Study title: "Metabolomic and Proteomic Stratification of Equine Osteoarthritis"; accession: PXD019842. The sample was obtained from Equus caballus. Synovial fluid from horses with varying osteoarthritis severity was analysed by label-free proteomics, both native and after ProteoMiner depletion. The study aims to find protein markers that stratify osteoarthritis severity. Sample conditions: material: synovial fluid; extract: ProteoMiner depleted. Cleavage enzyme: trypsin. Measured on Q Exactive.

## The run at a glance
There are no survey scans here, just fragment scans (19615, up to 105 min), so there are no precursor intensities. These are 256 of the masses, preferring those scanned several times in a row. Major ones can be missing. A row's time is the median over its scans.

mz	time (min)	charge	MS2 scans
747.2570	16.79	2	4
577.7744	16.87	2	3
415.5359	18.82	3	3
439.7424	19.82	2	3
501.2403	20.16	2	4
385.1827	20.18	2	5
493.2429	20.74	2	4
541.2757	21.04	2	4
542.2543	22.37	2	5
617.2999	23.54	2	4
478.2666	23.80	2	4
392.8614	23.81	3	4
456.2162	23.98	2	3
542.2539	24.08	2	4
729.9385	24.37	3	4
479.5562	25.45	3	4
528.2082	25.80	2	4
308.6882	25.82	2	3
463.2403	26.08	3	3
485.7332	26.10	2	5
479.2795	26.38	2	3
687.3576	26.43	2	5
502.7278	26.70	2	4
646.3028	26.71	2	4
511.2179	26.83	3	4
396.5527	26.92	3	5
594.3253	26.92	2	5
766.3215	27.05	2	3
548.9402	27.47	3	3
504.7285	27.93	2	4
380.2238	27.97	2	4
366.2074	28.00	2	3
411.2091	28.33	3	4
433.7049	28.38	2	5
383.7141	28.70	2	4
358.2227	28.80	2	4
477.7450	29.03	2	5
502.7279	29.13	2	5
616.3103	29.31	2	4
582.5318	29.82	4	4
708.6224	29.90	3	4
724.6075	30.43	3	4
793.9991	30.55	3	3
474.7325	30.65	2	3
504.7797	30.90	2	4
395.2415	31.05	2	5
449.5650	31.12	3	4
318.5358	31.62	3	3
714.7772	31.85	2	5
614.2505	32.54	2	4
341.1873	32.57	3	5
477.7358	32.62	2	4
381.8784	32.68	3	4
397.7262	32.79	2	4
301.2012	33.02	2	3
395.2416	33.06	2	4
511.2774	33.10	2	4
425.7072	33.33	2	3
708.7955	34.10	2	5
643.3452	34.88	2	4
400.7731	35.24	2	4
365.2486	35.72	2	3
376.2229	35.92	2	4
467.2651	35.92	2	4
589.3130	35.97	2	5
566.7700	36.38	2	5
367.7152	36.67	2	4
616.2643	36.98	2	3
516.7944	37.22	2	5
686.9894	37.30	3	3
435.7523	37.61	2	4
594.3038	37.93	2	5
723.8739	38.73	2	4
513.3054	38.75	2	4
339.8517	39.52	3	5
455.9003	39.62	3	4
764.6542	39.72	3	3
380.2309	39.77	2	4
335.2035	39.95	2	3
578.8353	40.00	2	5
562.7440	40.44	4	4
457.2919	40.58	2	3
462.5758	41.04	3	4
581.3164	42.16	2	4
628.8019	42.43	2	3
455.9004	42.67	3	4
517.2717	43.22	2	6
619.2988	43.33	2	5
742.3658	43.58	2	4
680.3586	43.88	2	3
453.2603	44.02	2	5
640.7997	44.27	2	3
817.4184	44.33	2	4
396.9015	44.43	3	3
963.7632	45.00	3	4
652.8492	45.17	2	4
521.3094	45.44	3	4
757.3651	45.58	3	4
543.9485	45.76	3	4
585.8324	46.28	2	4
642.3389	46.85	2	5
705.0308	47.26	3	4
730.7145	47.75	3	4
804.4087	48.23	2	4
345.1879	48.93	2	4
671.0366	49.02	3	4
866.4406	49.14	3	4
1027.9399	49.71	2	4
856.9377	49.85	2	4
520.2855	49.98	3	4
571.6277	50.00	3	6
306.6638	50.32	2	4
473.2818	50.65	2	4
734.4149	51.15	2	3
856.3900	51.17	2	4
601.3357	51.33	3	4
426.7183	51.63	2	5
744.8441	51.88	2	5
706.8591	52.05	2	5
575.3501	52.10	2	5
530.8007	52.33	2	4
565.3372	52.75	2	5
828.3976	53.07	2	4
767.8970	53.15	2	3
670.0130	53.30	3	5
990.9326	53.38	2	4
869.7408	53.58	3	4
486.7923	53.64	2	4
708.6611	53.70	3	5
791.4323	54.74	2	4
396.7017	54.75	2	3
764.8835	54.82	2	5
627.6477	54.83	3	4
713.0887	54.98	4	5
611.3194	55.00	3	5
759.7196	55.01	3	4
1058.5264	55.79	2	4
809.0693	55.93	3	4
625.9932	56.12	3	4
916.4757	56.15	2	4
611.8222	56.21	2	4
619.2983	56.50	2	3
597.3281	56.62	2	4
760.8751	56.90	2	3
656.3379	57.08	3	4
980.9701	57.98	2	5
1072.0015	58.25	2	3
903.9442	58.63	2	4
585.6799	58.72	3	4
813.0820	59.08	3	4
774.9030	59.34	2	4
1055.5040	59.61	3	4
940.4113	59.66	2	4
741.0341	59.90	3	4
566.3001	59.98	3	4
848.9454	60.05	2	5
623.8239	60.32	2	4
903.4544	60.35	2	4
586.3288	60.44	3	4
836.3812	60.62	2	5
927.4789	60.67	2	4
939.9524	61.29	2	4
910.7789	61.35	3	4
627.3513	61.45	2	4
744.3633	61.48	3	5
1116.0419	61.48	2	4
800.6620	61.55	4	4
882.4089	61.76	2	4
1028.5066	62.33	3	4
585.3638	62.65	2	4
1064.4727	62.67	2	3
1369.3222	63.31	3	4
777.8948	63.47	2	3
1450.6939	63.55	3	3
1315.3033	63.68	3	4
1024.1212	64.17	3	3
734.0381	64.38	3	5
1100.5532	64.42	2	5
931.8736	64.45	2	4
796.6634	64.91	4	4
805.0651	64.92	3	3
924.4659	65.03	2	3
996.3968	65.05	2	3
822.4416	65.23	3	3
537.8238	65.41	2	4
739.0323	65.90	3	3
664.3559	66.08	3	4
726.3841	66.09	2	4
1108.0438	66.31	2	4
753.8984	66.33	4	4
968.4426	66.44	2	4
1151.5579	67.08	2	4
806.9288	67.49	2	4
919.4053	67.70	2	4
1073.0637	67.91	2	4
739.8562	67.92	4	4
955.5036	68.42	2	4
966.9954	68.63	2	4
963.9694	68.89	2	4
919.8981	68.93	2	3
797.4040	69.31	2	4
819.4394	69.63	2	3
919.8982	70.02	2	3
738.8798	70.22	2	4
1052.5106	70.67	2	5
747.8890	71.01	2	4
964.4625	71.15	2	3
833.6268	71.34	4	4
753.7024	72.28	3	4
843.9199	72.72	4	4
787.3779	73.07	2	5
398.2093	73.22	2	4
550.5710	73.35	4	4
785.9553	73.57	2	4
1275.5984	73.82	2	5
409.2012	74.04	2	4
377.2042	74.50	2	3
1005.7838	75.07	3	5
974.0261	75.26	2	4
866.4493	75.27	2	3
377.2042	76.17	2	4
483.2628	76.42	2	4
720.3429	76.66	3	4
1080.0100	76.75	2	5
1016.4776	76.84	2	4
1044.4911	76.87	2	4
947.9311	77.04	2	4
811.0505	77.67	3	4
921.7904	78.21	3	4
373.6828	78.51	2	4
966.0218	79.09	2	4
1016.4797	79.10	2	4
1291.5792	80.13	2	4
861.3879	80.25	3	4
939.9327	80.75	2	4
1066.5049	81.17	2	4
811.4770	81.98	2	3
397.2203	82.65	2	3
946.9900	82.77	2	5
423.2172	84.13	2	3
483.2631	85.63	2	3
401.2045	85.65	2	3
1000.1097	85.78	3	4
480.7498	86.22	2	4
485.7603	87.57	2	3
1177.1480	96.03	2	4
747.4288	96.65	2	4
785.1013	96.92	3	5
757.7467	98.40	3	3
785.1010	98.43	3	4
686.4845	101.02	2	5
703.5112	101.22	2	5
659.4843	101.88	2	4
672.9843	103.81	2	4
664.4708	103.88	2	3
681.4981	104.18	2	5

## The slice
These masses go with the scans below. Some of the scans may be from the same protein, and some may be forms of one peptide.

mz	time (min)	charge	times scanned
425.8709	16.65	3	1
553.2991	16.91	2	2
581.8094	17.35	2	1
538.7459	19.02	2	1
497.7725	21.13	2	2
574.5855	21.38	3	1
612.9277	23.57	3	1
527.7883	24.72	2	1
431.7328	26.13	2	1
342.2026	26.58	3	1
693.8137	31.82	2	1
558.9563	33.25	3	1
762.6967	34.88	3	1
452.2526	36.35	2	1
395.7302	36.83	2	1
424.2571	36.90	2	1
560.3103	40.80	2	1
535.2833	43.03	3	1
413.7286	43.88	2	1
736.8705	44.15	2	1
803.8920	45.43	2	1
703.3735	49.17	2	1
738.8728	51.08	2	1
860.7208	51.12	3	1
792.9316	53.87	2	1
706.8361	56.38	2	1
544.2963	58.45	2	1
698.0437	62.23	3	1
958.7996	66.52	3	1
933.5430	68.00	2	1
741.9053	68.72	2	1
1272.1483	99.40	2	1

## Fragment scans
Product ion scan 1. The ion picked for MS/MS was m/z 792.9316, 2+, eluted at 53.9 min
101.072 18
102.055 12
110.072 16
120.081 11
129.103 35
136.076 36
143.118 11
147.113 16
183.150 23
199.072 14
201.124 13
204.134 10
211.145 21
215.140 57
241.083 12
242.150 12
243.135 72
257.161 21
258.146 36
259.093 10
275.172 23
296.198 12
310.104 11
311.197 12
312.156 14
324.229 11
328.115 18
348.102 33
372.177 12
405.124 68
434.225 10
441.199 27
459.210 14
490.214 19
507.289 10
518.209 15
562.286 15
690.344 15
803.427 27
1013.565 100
Peptide: LEESLPILQQETGK
Confidence in the match: high
Next best: none found
Protein: Perilipin 3 (PLIN3, A0A9L0SRM1)
Assigned peaks:
y9: 1013.565
b2: 243.135
a2: 215.140
y1-H2O: 129.103
y7: 803.427
b4-H2O: 441.199
LP-CO internal: 183.150
LP internal: 211.145
Imm-Q: 101.072
y1: 147.113
y6: 690.344
y5: 562.286
b4: 459.210
SL internal: 201.124
b3: 372.177
LQ internal: 242.150
EE-H2O internal: 241.083
Imm-E: 102.055
LPI internal: 324.229
EE internal: 259.093
y9²⁺: 507.289
y2: 204.134
y4: 434.225

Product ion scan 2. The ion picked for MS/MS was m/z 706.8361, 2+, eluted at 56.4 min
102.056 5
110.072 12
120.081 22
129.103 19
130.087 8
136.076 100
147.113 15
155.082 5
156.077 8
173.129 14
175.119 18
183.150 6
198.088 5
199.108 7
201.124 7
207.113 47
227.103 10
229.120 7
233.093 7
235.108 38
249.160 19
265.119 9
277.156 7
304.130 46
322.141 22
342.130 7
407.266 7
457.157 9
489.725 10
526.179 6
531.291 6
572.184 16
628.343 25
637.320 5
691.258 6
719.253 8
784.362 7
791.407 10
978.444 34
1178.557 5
Peptide: AYSLPEDDDFLK
Confidence in the match: high
Next best: none found
Protein: Coiled-coil domain-containing protein 93 (CCDC93, F6VF38)
Assigned peaks:
Imm-Y: 136.076
a2: 207.113
b3-H2O: 304.130
b2: 235.108
y8: 978.444
Imm-F: 120.081
b3: 322.141
y1-H2O: 129.103
PEDDD internal: 572.184
y1: 147.113
SL-CO internal: 173.129
y8²⁺: 489.725
PE internal: 227.103
PEDD internal: 457.157
y1-NH3: 130.087
PEDDDF internal: 719.253
SL internal: 201.124
PED internal: 342.130
PE-CO internal: 199.108
y3: 407.266
y5: 637.320
Imm-E: 102.056
y10: 1178.557

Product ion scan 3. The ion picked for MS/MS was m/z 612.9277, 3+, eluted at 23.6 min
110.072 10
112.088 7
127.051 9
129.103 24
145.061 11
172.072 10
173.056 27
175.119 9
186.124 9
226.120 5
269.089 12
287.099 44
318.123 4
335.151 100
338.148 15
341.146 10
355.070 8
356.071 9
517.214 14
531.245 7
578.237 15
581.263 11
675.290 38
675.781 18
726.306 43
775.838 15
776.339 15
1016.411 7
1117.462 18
Peptide: DGNVTC[Carbamidomethyl]ERETPGADC[Carbamidomethyl]R
Confidence in the match: high
Next best: none found
Protein: Fascin (FSCN1, A0A3Q2LLZ6)
Assigned peaks:
y2: 335.151
b3: 287.099
y12²⁺: 726.306
y6: 675.290
b2: 173.056
y11²⁺: 675.781
y7: 776.339
y5: 578.237
y6²⁺: 338.148
y13²⁺: 775.838
b3-H2O: 269.089
a2: 145.061
PGAD internal: 341.146
GN internal: 172.072
y1: 175.119
Imm-R-NH3: 112.088
y9²⁺: 531.245
PGA internal: 226.120
y2-NH3: 318.123

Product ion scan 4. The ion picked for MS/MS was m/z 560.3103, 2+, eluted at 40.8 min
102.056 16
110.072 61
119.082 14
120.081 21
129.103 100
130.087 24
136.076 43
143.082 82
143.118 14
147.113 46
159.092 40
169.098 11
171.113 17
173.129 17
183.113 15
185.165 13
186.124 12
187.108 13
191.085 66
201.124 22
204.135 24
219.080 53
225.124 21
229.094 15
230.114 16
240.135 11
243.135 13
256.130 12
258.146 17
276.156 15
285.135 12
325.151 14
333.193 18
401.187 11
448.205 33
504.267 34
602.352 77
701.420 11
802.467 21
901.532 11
Peptide: unassigned

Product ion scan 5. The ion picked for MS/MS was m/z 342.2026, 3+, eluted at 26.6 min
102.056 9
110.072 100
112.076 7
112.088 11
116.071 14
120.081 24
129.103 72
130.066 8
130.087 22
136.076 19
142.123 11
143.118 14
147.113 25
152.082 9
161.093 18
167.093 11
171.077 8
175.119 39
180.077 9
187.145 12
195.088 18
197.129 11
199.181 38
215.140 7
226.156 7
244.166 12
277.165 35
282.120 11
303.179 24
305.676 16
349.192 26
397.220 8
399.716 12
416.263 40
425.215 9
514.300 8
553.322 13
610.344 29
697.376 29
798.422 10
Peptide: LLTSGHLQR
Confidence in the match: high
Next best: none found
Protein: ubiquitinyl hydrolase 1 (OTUB1, A0A9L0TDQ9)
Assigned peaks:
Imm-H: 110.072
y3: 416.263
y1: 175.119
a2: 199.181
y4²⁺: 277.165
y5: 610.344
y6: 697.376
y6²⁺: 349.192
y2: 303.179
GH internal: 195.088
y5²⁺: 305.676
y4: 553.322
y7²⁺: 399.716
LT-CO internal: 187.145
Imm-R-NH3: 112.088
SGH internal: 282.120
GH-CO internal: 167.093
LT-H2O internal: 197.129
y7: 798.422
LT internal: 215.140

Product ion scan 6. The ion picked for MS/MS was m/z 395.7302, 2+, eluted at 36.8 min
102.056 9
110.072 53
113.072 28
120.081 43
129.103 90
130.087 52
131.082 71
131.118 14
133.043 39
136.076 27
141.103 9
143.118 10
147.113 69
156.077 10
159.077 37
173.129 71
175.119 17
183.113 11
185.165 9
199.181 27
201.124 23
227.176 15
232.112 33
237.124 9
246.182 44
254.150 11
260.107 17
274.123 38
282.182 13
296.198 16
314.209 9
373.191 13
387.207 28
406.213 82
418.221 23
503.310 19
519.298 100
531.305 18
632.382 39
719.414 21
Peptide: ASLLC[Carbamidomethyl]VK
Confidence in the match: high
Next best: none found
Protein: Endosialin (CD248, A0A3Q2HA78)
Assigned peaks:
y4: 519.298
y1-H2O: 129.103
y3: 406.213
a2: 131.082
SL-CO internal: 173.129
y1: 147.113
y1-NH3: 130.087
y2: 246.182
y5: 632.382
Imm-C(cam): 133.043
LC[Carbamidomethyl] internal: 274.123
b2: 159.077
C[Carbamidomethyl]V-CO internal: 232.112
LLC[Carbamidomethyl] internal: 387.207
LL-CO internal: 199.181
SL internal: 201.124
y6: 719.414
C[Carbamidomethyl]V internal: 260.107
SLL-H2O internal: 296.198
LL internal: 227.176
LC[Carbamidomethyl]V internal: 373.191
SL-H2O internal: 183.113
b3-H2O: 254.150
SLL internal: 314.209

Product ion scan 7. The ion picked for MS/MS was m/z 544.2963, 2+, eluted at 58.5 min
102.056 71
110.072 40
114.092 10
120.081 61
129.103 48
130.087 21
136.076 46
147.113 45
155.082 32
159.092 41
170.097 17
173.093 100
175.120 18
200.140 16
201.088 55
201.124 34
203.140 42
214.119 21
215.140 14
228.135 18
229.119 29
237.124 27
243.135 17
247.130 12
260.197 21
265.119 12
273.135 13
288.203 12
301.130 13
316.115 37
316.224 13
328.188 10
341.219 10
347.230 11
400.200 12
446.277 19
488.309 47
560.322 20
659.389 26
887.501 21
Peptide: AEDIVNWLK
Confidence in the match: high
Next best: none found
Protein: Protein disulfide-isomerase (P4HB, F7B821)
Assigned peaks:
a2: 173.093
Imm-E: 102.056
b2: 201.088
y1-H2O: 129.103
y1: 147.113
Imm-W: 159.092
b3: 316.115
y5: 659.389
y1-NH3: 130.087
y2: 260.197
y7: 887.501
y4: 560.322
y3: 446.277
VNW internal: 400.200
DIV internal: 328.188

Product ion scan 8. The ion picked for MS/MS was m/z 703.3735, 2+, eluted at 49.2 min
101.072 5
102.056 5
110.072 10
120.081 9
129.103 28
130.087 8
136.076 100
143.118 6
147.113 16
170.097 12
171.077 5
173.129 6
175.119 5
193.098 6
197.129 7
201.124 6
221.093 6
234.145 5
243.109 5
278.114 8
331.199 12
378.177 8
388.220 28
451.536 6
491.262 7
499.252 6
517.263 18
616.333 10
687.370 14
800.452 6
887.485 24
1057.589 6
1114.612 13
Peptide: AGYGGISLAVEGPSK
Confidence in the match: high
Next best: none found
Protein: Filamin B (FLNB, A0A5F5PVA4)
Assigned peaks:
Imm-Y: 136.076
y4: 388.220
y1-H2O: 129.103
y9: 887.485
y5: 517.263
y1: 147.113
y7: 687.370
y12: 1114.612
y3: 331.199
y6: 616.333
GYG internal: 278.114
y1-NH3: 130.087
IS internal: 201.124
y5-H2O: 499.252
GY internal: 221.093
GY-CO internal: 193.098
IS-CO internal: 173.129
y11: 1057.589
y8: 800.452
Imm-E: 102.056
y2: 234.145
a2: 101.072

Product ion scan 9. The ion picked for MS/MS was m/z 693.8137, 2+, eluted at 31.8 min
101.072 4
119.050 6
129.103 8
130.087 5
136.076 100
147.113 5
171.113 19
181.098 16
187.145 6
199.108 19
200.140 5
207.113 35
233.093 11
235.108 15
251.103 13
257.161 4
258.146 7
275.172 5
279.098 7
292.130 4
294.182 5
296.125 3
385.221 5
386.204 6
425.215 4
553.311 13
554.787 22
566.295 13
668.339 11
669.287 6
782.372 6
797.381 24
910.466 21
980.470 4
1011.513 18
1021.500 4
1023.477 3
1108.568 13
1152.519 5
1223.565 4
Peptide: YAEDDNIYQQK
Confidence in the match: high
Next best: none found
Protein: ubiquitinyl hydrolase 1 (OTUB1, A0A9L0TDQ9)
Assigned peaks:
Imm-Y: 136.076
a2: 207.113
b2: 235.108
y4: 566.295
y1-H2O: 129.103
y2-NH3: 258.146
y3-NH3: 386.204
y1: 147.113
y2: 275.172
y3-H2O: 385.221
y1-NH3: 130.087
y9: 1152.519
y2-H2O: 257.161
YQ internal: 292.130
y10: 1223.565
Imm-Q: 101.072
y8: 1023.477

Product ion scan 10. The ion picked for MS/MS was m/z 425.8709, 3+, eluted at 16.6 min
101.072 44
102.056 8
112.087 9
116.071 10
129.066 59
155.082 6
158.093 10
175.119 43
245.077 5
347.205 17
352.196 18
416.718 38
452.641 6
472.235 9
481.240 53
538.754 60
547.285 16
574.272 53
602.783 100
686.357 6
Peptide: AGADEERAETAR
Confidence in the match: high
Next best: none found
Protein: T-complex protein 1 subunit beta (CCT2, A0A3Q2GXR2)
Assigned peaks:
y11²⁺: 602.783
y9²⁺: 538.754
b2: 129.066
y10²⁺: 574.272
y8²⁺: 481.240
a2: 101.072
y1: 175.119
y7²⁺: 416.718
y6²⁺: 352.196
y3: 347.205
y5: 547.285
y1-NH3: 158.093
Imm-R-NH3: 112.087
y8-H2O²⁺: 472.235
Imm-E: 102.056
y6-NH3: 686.357
DE internal: 245.077

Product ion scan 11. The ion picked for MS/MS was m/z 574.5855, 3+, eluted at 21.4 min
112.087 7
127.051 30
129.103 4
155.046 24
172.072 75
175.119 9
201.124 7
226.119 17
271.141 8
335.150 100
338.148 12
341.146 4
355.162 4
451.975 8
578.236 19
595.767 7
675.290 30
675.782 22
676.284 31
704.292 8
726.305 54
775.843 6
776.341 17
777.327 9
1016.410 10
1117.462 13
Relative to scan 3, this peptide measures about 115.03 Da lighter. The peaks in common include scan 3's y2, y5, y6, y6²⁺, y7, y11²⁺, y12²⁺ and y13²⁺. Moved by the same mass: that scan's b3 to 172.072 (b2 here).
Peptide: GNVTC[Carbamidomethyl]ERETPGADC[Carbamidomethyl]R
Confidence in the match: high
Next best: none found
Protein: Fascin (FSCN1, A0A3Q2LLZ6)
Assigned peaks:
y2: 335.150
b2: 172.072
y12²⁺: 726.305
y11²⁺ isotope: 676.284
y6: 675.290
b2-NH3: 155.046
y11²⁺: 675.782
y5: 578.236
PGA internal: 226.119
y7: 776.341
y6²⁺: 338.148
y1: 175.119
b3: 271.141
Imm-R-NH3: 112.087
y10²⁺: 595.767
VT internal: 201.124
y13²⁺: 775.843
PGAD internal: 341.146
b4-NH3: 355.162

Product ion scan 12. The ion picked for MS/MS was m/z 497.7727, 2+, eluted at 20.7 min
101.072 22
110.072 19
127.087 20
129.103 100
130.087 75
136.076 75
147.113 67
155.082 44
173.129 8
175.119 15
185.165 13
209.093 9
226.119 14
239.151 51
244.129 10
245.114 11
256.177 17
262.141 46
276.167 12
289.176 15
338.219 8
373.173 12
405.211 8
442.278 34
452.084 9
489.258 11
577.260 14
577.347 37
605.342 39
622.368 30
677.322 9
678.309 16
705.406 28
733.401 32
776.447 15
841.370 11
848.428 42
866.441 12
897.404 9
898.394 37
Peptide: VRVSYQDK
Confidence in the match: high
Next best: none found
Protein: SMB domain-containing protein (F6VTD3)
Assigned peaks:
y1-H2O: 129.103
y1-NH3: 130.087
Imm-Y: 136.076
y1: 147.113
b2-NH3: 239.151
y2: 262.141
b7: 848.428
b5: 605.342
a5: 577.347
b4: 442.278
b6: 733.401
a6: 705.406
Imm-Q: 101.072
b2: 256.177
y3-NH3: 373.173
y2-NH3: 245.114
precursor-NH3²⁺: 489.258
y2-H2O: 244.129
b3-NH3: 338.219

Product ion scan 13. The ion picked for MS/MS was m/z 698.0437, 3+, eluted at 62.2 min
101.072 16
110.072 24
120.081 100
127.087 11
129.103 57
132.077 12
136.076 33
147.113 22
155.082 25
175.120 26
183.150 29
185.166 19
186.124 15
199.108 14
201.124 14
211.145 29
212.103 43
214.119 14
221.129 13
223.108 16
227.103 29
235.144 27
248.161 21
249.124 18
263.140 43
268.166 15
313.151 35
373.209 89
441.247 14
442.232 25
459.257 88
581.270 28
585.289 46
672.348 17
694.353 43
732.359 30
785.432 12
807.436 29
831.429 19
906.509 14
Peptide: IDTHNIIVNQLVFPDPEK
Confidence in the match: high
Next best: none found
Protein: Guided entry of tail-anchored proteins factor 3, ATPase (GET3, A0A9L0RZ94)
Assigned peaks:
Imm-F: 120.081
y3: 373.209
y1-H2O: 129.103
y5: 585.289
b6: 694.353
y6: 732.359
b7: 807.436
b5: 581.270
Imm-H: 110.072
y1: 147.113
y7: 831.429
Imm-Q: 101.072
a2: 201.124
b8: 906.509

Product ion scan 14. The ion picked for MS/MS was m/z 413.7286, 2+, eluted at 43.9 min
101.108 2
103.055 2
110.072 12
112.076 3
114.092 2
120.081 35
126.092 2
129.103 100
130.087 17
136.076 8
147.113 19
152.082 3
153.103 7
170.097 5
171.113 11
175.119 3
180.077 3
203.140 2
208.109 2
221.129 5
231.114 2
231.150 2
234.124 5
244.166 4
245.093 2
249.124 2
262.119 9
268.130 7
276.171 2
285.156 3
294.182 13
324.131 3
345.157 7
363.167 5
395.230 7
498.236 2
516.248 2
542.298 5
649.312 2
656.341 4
Peptide: IGNTFFK
Confidence in the match: fairly high
Next best: none found
Protein: Peptidyl-prolyl cis-trans isomerase D (PPID, F7DFM9)
Assigned peaks:
y1-H2O: 129.103
Imm-F: 120.081
y1: 147.113
y1-NH3: 130.087
y2: 294.182
b2: 171.113
b3-NH3: 268.130
NTF-H2O internal: 345.157
b2-H2O: 153.103
NTF internal: 363.167
y4: 542.298
y5: 656.341
b3: 285.156
y2-H2O: 276.171
b5-NH3: 516.248
Imm-K: 101.108

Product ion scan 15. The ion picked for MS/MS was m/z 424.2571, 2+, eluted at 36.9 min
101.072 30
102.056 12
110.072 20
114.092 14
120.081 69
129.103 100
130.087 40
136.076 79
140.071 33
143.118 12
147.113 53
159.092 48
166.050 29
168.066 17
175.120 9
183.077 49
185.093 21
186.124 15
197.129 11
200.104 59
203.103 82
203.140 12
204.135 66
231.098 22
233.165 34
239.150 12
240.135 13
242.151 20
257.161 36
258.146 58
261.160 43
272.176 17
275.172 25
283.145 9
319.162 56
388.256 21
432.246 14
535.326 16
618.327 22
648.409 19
Peptide: AQLFIQK
Confidence in the match: high
Next best: none found
Protein: Catalase (CAT, F7D854)
Assigned peaks:
y1-H2O: 129.103
Imm-F: 120.081
b2: 200.104
y2-NH3: 258.146
y1: 147.113
b2-NH3: 183.077
y1-NH3: 130.087
y2-H2O: 257.161
Imm-Q: 101.072
y2: 275.172
y3: 388.256
y5: 648.409
y4: 535.326

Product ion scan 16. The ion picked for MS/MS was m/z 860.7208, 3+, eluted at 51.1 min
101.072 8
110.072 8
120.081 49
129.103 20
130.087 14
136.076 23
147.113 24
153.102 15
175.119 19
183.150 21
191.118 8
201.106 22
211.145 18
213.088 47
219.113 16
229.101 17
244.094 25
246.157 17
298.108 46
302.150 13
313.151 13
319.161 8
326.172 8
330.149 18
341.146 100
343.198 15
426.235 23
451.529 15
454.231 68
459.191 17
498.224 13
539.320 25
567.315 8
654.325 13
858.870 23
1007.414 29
Peptide: LPDQLPMTEFSEGDNHDRTVC[Trioxidation]K
Confidence in the match: low
Next best: none found
Protein: Clusterin (CLU, Q29482), if the peptide is right
Assigned peaks:
PDQ internal: 341.146
b4: 454.231
Imm-F: 120.081
y2: 298.108
y17²⁺: 1007.414
a5: 539.320
y1: 147.113
a4: 426.235
a2: 183.150
y1-H2O: 129.103
b2: 211.145
PMT internal: 330.149
PMTE internal: 459.191
y1-NH3: 130.087
y5: 654.325
y4: 498.224
b5: 567.315
b3: 326.172
Imm-Q: 101.072
Imm-H: 110.072

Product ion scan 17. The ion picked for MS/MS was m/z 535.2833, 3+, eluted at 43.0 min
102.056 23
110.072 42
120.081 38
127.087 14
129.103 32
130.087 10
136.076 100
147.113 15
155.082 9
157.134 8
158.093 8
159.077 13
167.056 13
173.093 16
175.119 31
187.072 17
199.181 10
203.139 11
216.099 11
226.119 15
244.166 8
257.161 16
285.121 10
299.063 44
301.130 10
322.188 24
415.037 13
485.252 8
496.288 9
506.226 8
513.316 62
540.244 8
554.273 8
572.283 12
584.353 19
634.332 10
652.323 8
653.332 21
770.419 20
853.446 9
Peptide: AIHYSVYGEAPQIR
Confidence in the match: high
Next best: none found
Protein: SMB domain-containing protein (F6VTD3)
Assigned peaks:
Imm-Y: 136.076
y4: 513.316
Imm-H: 110.072
y1: 175.119
b3: 322.188
Imm-E: 102.056
y7: 770.419
y5: 584.353
GE internal: 187.072
y4²⁺: 257.161
PQ internal: 226.119
GE-CO internal: 159.077
b5: 572.283
HY internal: 301.130
y4-NH3: 496.288
y1-NH3: 158.093
b4: 485.252
b5-H2O: 554.273
a2: 157.134

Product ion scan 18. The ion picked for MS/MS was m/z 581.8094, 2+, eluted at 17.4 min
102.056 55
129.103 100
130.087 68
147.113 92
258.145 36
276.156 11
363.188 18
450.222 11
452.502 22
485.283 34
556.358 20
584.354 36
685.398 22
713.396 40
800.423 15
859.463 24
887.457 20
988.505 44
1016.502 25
Peptide: [Carbamidomethyl]-RATVVESSEK
Confidence in the match: low
Next best: none found
Protein: Tyrosine 3-monooxygenase/tryptophan 5-monooxygenase activation protein gamma (YWHAG, F6ZFH9), if the peptide is right
Assigned peaks:
y1-H2O: 129.103
y1: 147.113
y1-NH3: 130.087
Imm-E: 102.056
a9: 988.505
b6: 713.396
b5: 584.354
y2-H2O: 258.145
b4: 485.283
b9: 1016.502
a8: 859.463
a6: 685.398
b8: 887.457
a5: 556.358
y3: 363.188
b7: 800.423
y4: 450.222
y2: 276.156

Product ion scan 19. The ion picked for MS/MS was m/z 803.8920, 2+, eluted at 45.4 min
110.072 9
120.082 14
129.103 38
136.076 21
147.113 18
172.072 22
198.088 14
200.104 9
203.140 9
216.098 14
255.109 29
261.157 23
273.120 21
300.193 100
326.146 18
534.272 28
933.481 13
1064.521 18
Peptide: GNTAAQMSQALC[Carbamidomethyl]LNK
Confidence in the match: high
Next best: none found
Protein: Serpin B8 (SERPINB8, A0A3Q2LD63)
Assigned peaks:
y1-H2O: 129.103
b3-H2O: 255.109
y4: 534.272
y2: 261.157
b2: 172.072
b3: 273.120
y9: 1064.521
b4-H2O: 326.146
y1: 147.113
NT-H2O internal: 198.088
NT internal: 216.098
y8: 933.481
AQ internal: 200.104

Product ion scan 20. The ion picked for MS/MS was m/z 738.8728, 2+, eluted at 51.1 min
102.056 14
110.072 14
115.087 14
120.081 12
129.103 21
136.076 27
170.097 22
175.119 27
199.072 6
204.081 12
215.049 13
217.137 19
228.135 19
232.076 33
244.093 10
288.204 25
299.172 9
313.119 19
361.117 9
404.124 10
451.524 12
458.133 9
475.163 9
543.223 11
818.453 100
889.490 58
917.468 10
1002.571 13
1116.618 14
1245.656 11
Peptide: AC[Carbamidomethyl]ENLAPFNTALR
Confidence in the match: high
Next best: none found
Protein: Aminoacyl tRNA synthase complex-interacting multifunctional protein 2 (AIMP2, F7D5D9)
Assigned peaks:
y7: 818.453
y8: 889.490
b2: 232.076
y1: 175.119
y2: 288.204
NL internal: 228.135
Imm-E: 102.056
y10: 1116.618
y9: 1002.571
Imm-F: 120.081
a2: 204.081
y11: 1245.656
C[Carbamidomethyl]EN internal: 404.124
EN internal: 244.093
NLA internal: 299.172
b4: 475.163
b4-NH3: 458.133
b3: 361.117

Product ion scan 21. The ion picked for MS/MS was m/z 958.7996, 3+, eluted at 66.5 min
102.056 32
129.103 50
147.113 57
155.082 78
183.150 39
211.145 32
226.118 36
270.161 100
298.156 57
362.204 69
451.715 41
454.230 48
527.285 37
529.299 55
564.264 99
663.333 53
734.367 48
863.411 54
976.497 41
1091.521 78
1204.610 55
Peptide: VGEAGLLSVDC[Carbamidomethyl]SEAGPGALDLEAVSDSGAK
Confidence in the match: fairly high
Next best: none found
Protein: Filamin B (FLNB, A0A5F5PVA4)
Assigned peaks:
y6: 564.264
GP internal: 155.082
y11: 1091.521
y4: 362.204
y1: 147.113
y12: 1204.610
y9: 863.411
y7: 663.333
a2: 129.103
y8: 734.367
PGALD internal: 454.230
y10: 976.497
b6: 527.285
AGP internal: 226.118
Imm-E: 102.056

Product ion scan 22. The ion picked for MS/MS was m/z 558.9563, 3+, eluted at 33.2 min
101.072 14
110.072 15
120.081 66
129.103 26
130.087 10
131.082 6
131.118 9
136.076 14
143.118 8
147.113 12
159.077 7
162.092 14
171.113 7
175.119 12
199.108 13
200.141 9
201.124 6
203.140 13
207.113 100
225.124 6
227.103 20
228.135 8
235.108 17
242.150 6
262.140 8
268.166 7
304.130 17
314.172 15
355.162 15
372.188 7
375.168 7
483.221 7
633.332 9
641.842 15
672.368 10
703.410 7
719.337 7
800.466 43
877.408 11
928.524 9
Peptide: SFSAPEQQPSALERK
Confidence in the match: fairly high
Next best: none found
Protein: Catalase (CAT, F7D854)
Assigned peaks:
a2: 207.113
Imm-F: 120.081
y7: 800.466
y1-H2O: 129.103
PE internal: 227.103
b2: 235.108
b3-H2O: 304.130
PEQ internal: 355.162
ALE internal: 314.172
y11²⁺: 641.842
Imm-Q: 101.072
PE-CO internal: 199.108
y1: 147.113
y1-NH3: 130.087
y8: 928.524
y11-NH3²⁺: 633.332
PEQQ internal: 483.221
y6: 703.410
SA internal: 159.077
b4-H2O: 375.168
SA-CO internal: 131.082

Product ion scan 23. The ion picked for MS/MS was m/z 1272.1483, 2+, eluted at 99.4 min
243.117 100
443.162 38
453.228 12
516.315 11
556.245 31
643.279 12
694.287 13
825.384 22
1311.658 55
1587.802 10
Peptide: C[Pyro-carbamidomethyl]LDALSSLLYLPPEQQTDDLLR
Confidence in the match: very low
Next best: none found
Protein: 26S proteasome non-ATPase regulatory subunit 5 (PSMD5, F7BBH3), if the peptide is right
Assigned peaks:
y11: 1311.658
b4: 443.162
b5: 556.245
b8-H2O: 825.384
b6: 643.279
y4: 516.315
y13: 1587.802

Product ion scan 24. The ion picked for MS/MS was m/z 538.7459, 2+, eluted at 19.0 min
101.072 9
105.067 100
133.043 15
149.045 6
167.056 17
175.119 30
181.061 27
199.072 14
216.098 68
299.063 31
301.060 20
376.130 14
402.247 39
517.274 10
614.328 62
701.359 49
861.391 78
Peptide: SQC[Carbamidomethyl]SPDVQR
Confidence in the match: high
Next best: none found
Protein: Catalase (CAT, F7D854)
Assigned peaks:
y7: 861.391
b2: 216.098
y5: 614.328
y6: 701.359
y3: 402.247
y1: 175.119
Imm-C(cam): 133.043
b3: 376.130
b2-NH3: 199.072
y4: 517.274
Imm-Q: 101.072

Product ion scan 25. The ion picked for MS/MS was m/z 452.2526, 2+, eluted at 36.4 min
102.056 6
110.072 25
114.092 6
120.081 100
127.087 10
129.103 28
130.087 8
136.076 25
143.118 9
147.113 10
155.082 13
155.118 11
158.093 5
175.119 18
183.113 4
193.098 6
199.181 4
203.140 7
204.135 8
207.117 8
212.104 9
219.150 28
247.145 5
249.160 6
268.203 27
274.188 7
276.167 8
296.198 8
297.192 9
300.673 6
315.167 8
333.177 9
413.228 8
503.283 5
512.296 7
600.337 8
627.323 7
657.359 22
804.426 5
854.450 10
Peptide: VFGPGIEGK
Confidence in the match: high
Next best: none found
Protein: Filamin B (FLNB, A0A5F5PVA4)
Assigned peaks:
Imm-F: 120.081
a2: 219.150
y1-H2O: 129.103
y7: 657.359
GP internal: 155.082
GP-CO internal: 127.087
y1: 147.113
y3: 333.177
GPG internal: 212.104
y2: 204.135
y3-H2O: 315.167
y6: 600.337
y1-NH3: 130.087
y6²⁺: 300.673
Imm-E: 102.056
y8: 804.426
y5: 503.283
b2: 247.145

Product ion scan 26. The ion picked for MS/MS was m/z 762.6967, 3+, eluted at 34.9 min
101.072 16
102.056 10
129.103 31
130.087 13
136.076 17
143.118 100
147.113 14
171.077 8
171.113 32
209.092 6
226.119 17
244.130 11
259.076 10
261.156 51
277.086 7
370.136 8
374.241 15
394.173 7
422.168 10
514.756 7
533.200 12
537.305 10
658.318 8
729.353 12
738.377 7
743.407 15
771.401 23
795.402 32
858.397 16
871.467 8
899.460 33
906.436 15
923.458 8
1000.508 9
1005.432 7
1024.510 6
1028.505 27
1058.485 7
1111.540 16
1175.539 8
Peptide: AVSDRELQEM[Oxidation]STQGSNYINK
Confidence in the match: high
Next best: none found
Protein: Clusterin (CLU, Q29482)
Assigned peaks:
a2: 143.118
y2: 261.156
b8: 899.460
b2: 171.113
y7: 795.402
y1-H2O: 129.103
b9: 1028.505
b7: 771.401
Imm-Y: 136.076
Imm-Q: 101.072
y10: 1111.540
a7: 743.407
y8-NH3: 906.436
y3: 374.241
y1: 147.113
y1-NH3: 130.087
y2-NH3: 244.130
GSNY internal: 422.168
Imm-E: 102.056
y4: 537.305
EM[Oxidation]-H2O internal: 259.076
a9: 1000.508
y8: 923.458
b6: 658.318
a8: 871.467
b10: 1175.539
y6: 738.377
y18²⁺: 1058.485
b9²⁺: 514.756
EM[Oxidation] internal: 277.086
y9: 1024.510

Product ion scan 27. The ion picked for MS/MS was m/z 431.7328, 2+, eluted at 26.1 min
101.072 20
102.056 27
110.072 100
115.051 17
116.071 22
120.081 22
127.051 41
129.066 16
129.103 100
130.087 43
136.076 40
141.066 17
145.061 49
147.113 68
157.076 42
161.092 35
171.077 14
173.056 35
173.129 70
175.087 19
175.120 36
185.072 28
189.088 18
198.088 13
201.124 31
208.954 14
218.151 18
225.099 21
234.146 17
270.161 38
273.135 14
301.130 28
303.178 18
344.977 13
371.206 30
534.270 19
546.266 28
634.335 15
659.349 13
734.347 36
Peptide: TSEVDLAK
Confidence in the match: low
Next best: none found
Protein: Programmed cell death 6-interacting protein (PDCD6IP, A0A3Q2HWB5), if the peptide is right
Assigned peaks:
y1-H2O: 129.103
y1: 147.113
y1-NH3: 130.087
a2: 161.092
y2-NH3: 201.124
Imm-E: 102.056
b2: 189.088
y2: 218.151
b2-H2O: 171.077

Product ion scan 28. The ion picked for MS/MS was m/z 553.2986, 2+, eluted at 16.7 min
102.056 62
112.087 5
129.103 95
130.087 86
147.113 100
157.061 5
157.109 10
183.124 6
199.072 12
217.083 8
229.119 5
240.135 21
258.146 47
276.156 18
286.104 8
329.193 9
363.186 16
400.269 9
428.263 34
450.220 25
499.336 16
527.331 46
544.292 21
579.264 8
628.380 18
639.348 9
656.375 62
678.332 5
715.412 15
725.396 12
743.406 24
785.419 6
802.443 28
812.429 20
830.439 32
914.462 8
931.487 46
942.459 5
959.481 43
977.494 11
Peptide: RATVVESSEK
Confidence in the match: high
Next best: none found
Protein: Tyrosine 3-monooxygenase/tryptophan 5-monooxygenase activation protein gamma (YWHAG, F6ZFH9)
Assigned peaks:
y1: 147.113
y1-H2O: 129.103
y1-NH3: 130.087
b6: 656.375
Imm-E: 102.056
y2-H2O: 258.146
a9: 931.487
b5: 527.331
b9: 959.481
b4: 428.263
b8: 830.439
a8: 802.443
y4: 450.220
b7: 743.406
precursor-H2O²⁺: 544.292
b8-H2O: 812.429
y2: 276.156
a6: 628.380
y3: 363.186
a5: 499.336
a7: 715.412
b7-H2O: 725.396
ES-H2O internal: 199.072
b6-NH3: 639.348
a4: 400.269
b3: 329.193
ES internal: 217.083
y5: 579.264
Imm-R-NH3: 112.087
VE internal: 229.119
b9-NH3: 942.459
y6: 678.332

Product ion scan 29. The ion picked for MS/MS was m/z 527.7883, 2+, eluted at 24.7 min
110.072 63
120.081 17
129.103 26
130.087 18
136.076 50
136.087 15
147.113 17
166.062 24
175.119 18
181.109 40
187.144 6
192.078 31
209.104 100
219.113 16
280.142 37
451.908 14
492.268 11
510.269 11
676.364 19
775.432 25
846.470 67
Peptide: AHAVTELASR
Confidence in the match: high
Next best: none found
Protein: T-complex protein 1 subunit beta (CCT2, A0A3Q2GXR2)
Assigned peaks:
b2: 209.104
y8: 846.470
Imm-H: 110.072
a2: 181.109
b3: 280.142
y7: 775.432
y6: 676.364
y1: 175.119
y9²⁺: 492.268

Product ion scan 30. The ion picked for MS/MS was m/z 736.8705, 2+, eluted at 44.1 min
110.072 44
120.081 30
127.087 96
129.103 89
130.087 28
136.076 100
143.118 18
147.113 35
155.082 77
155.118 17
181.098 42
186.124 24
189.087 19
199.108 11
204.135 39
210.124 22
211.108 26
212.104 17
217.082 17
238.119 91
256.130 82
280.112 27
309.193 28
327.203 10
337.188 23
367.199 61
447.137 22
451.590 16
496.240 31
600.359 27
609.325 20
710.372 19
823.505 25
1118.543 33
Peptide: GPTVSASYTLEYGK
Confidence in the match: high
Next best: none found
Protein: Adenine phosphoribosyltransferase (APRT, F6RHD5)
Assigned peaks:
Imm-Y: 136.076
a2: 127.087
b3-H2O: 238.119
y1-H2O: 129.103
b3: 256.130
b2: 155.082
y3: 367.199
PT-H2O internal: 181.098
y2: 204.135
y1: 147.113
y10: 1118.543
y4: 496.240
y1-NH3: 130.087
y2-H2O: 186.124
b4-H2O: 337.188
y5: 609.325
y6: 710.372
PT internal: 199.108

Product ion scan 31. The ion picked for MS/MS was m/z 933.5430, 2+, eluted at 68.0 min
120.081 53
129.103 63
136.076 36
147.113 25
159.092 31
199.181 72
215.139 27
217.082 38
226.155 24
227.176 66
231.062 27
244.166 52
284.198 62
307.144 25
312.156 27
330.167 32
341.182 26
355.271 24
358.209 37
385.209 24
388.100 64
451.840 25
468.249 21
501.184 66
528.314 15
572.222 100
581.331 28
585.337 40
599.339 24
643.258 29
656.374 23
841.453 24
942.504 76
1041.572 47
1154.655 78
Peptide: LLGVDTLLVTNAAGGLNPK
Confidence in the match: high
Next best: none found
Protein: Purine nucleoside phosphorylase (LOC100072592, F7AZD1)
Assigned peaks:
y12: 1154.655
y10: 942.504
a2: 199.181
b2: 227.176
y1-H2O: 129.103
b3: 284.198
y2: 244.166
y11: 1041.572
y6: 585.337
DT internal: 217.082
y3: 358.209
DTL internal: 330.167
b6-H2O: 581.331
DTL-H2O internal: 312.156
TL internal: 215.139
y3-NH3: 341.182
y1: 147.113
b6: 599.339
y2-H2O: 226.155
LGVD internal: 385.209
y9: 841.453
y7: 656.374
y5: 528.314

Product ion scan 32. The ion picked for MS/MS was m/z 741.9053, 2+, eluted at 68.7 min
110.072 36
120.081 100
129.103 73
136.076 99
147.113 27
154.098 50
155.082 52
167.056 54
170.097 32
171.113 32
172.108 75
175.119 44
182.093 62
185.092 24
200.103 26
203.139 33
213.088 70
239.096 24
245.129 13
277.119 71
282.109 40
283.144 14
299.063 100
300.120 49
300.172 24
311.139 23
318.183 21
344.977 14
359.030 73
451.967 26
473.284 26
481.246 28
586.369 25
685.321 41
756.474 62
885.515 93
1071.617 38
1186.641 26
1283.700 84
Peptide: QAPDSVEGLLNALR
Confidence in the match: high
Next best: none found
Protein: CYFIP related Rac1 interactor A (CYRIA, F7DMM2)
Assigned peaks:
y8: 885.515
y12: 1283.700
a2: 172.108
b2-H2O: 182.093
y7: 756.474
PDS internal: 300.120
y1: 175.119
PDS-H2O internal: 282.109
y10: 1071.617
y11: 1186.641
b2: 200.103
y4: 473.284
y5: 586.369

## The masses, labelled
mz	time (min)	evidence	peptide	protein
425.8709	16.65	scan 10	AGADEERAETAR	CCT2
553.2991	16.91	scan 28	RATVVESSEK	YWHAG
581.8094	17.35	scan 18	[Carbamidomethyl]-RATVVESSEK (uncertain)	YWHAG, if the peptide is right
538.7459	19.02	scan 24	SQC[Carbamidomethyl]SPDVQR	CAT
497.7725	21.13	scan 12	VRVSYQDK	SMB domain-containing protein (F6VTD3)
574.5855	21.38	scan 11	GNVTC[Carbamidomethyl]ERETPGADC[Carbamidomethyl]R	FSCN1
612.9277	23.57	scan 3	DGNVTC[Carbamidomethyl]ERETPGADC[Carbamidomethyl]R	FSCN1
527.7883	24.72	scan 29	AHAVTELASR	CCT2
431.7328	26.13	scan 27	TSEVDLAK (only a guess)	PDCD6IP, if the peptide is right
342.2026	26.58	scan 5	LLTSGHLQR	OTUB1
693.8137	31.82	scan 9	YAEDDNIYQQK	OTUB1
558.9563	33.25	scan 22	SFSAPEQQPSALERK	CAT
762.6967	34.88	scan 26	AVSDRELQEM[Oxidation]STQGSNYINK	CLU
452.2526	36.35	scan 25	VFGPGIEGK	FLNB
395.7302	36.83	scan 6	ASLLC[Carbamidomethyl]VK	CD248
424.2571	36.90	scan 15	AQLFIQK	CAT
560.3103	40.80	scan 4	unknown	-
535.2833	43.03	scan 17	AIHYSVYGEAPQIR	SMB domain-containing protein (F6VTD3)
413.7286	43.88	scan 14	IGNTFFK	PPID
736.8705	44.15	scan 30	GPTVSASYTLEYGK	APRT
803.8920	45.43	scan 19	GNTAAQMSQALC[Carbamidomethyl]LNK	SERPINB8
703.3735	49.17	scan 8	AGYGGISLAVEGPSK	FLNB
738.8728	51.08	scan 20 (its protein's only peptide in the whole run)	AC[Carbamidomethyl]ENLAPFNTALR	AIMP2 (rests on one peptide)
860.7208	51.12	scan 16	LPDQLPMTEFSEGDNHDRTVC[Trioxidation]K (only a guess)	CLU, if the peptide is right
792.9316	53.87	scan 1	LEESLPILQQETGK	PLIN3
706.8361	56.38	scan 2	AYSLPEDDDFLK	CCDC93
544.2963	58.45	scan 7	AEDIVNWLK	P4HB
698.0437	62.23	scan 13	IDTHNIIVNQLVFPDPEK	GET3
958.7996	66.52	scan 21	VGEAGLLSVDC[Carbamidomethyl]SEAGPGALDLEAVSDSGAK	FLNB
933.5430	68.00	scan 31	LLGVDTLLVTNAAGGLNPK	Purine nucleoside phosphorylase (F7AZD1)
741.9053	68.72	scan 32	QAPDSVEGLLNALR	CYRIA
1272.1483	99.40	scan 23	C[Pyro-carbamidomethyl]LDALSSLLYLPPEQQTDDLLR (only a guess)	PSMD5, if the peptide is right

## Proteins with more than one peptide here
- Scans 3 and 11: 2 peptides of Fascin (FSCN1, A0A3Q2LLZ6). These scans cover residues 75-90 of its 504 residues.
- Scans 5 and 9: 2 peptides of ubiquitinyl hydrolase 1 (OTUB1, A0A9L0TDQ9). These scans cover residues 61-71 and 177-185 of its 340 residues.
- Scans 8, 21 and 25: 3 peptides of Filamin B (FLNB, A0A5F5PVA4). These scans cover residues 1148-1177, 1233-1241 and 2061-2075 of its 2633 residues.
- Scans 10 and 29: 2 peptides of T-complex protein 1 subunit beta (CCT2, A0A3Q2GXR2). These scans cover residues 14-25 and 418-427 of its 538 residues.
- Scans 12 and 17: 2 peptides of SMB domain-containing protein (F6VTD3). These scans cover residues 253-266 and 289-296 of its 374 residues.
- Scans 15, 22 and 24: 3 peptides of Catalase (CAT, F7D854). These scans cover residues 444-467 and 506-512 of its 563 residues.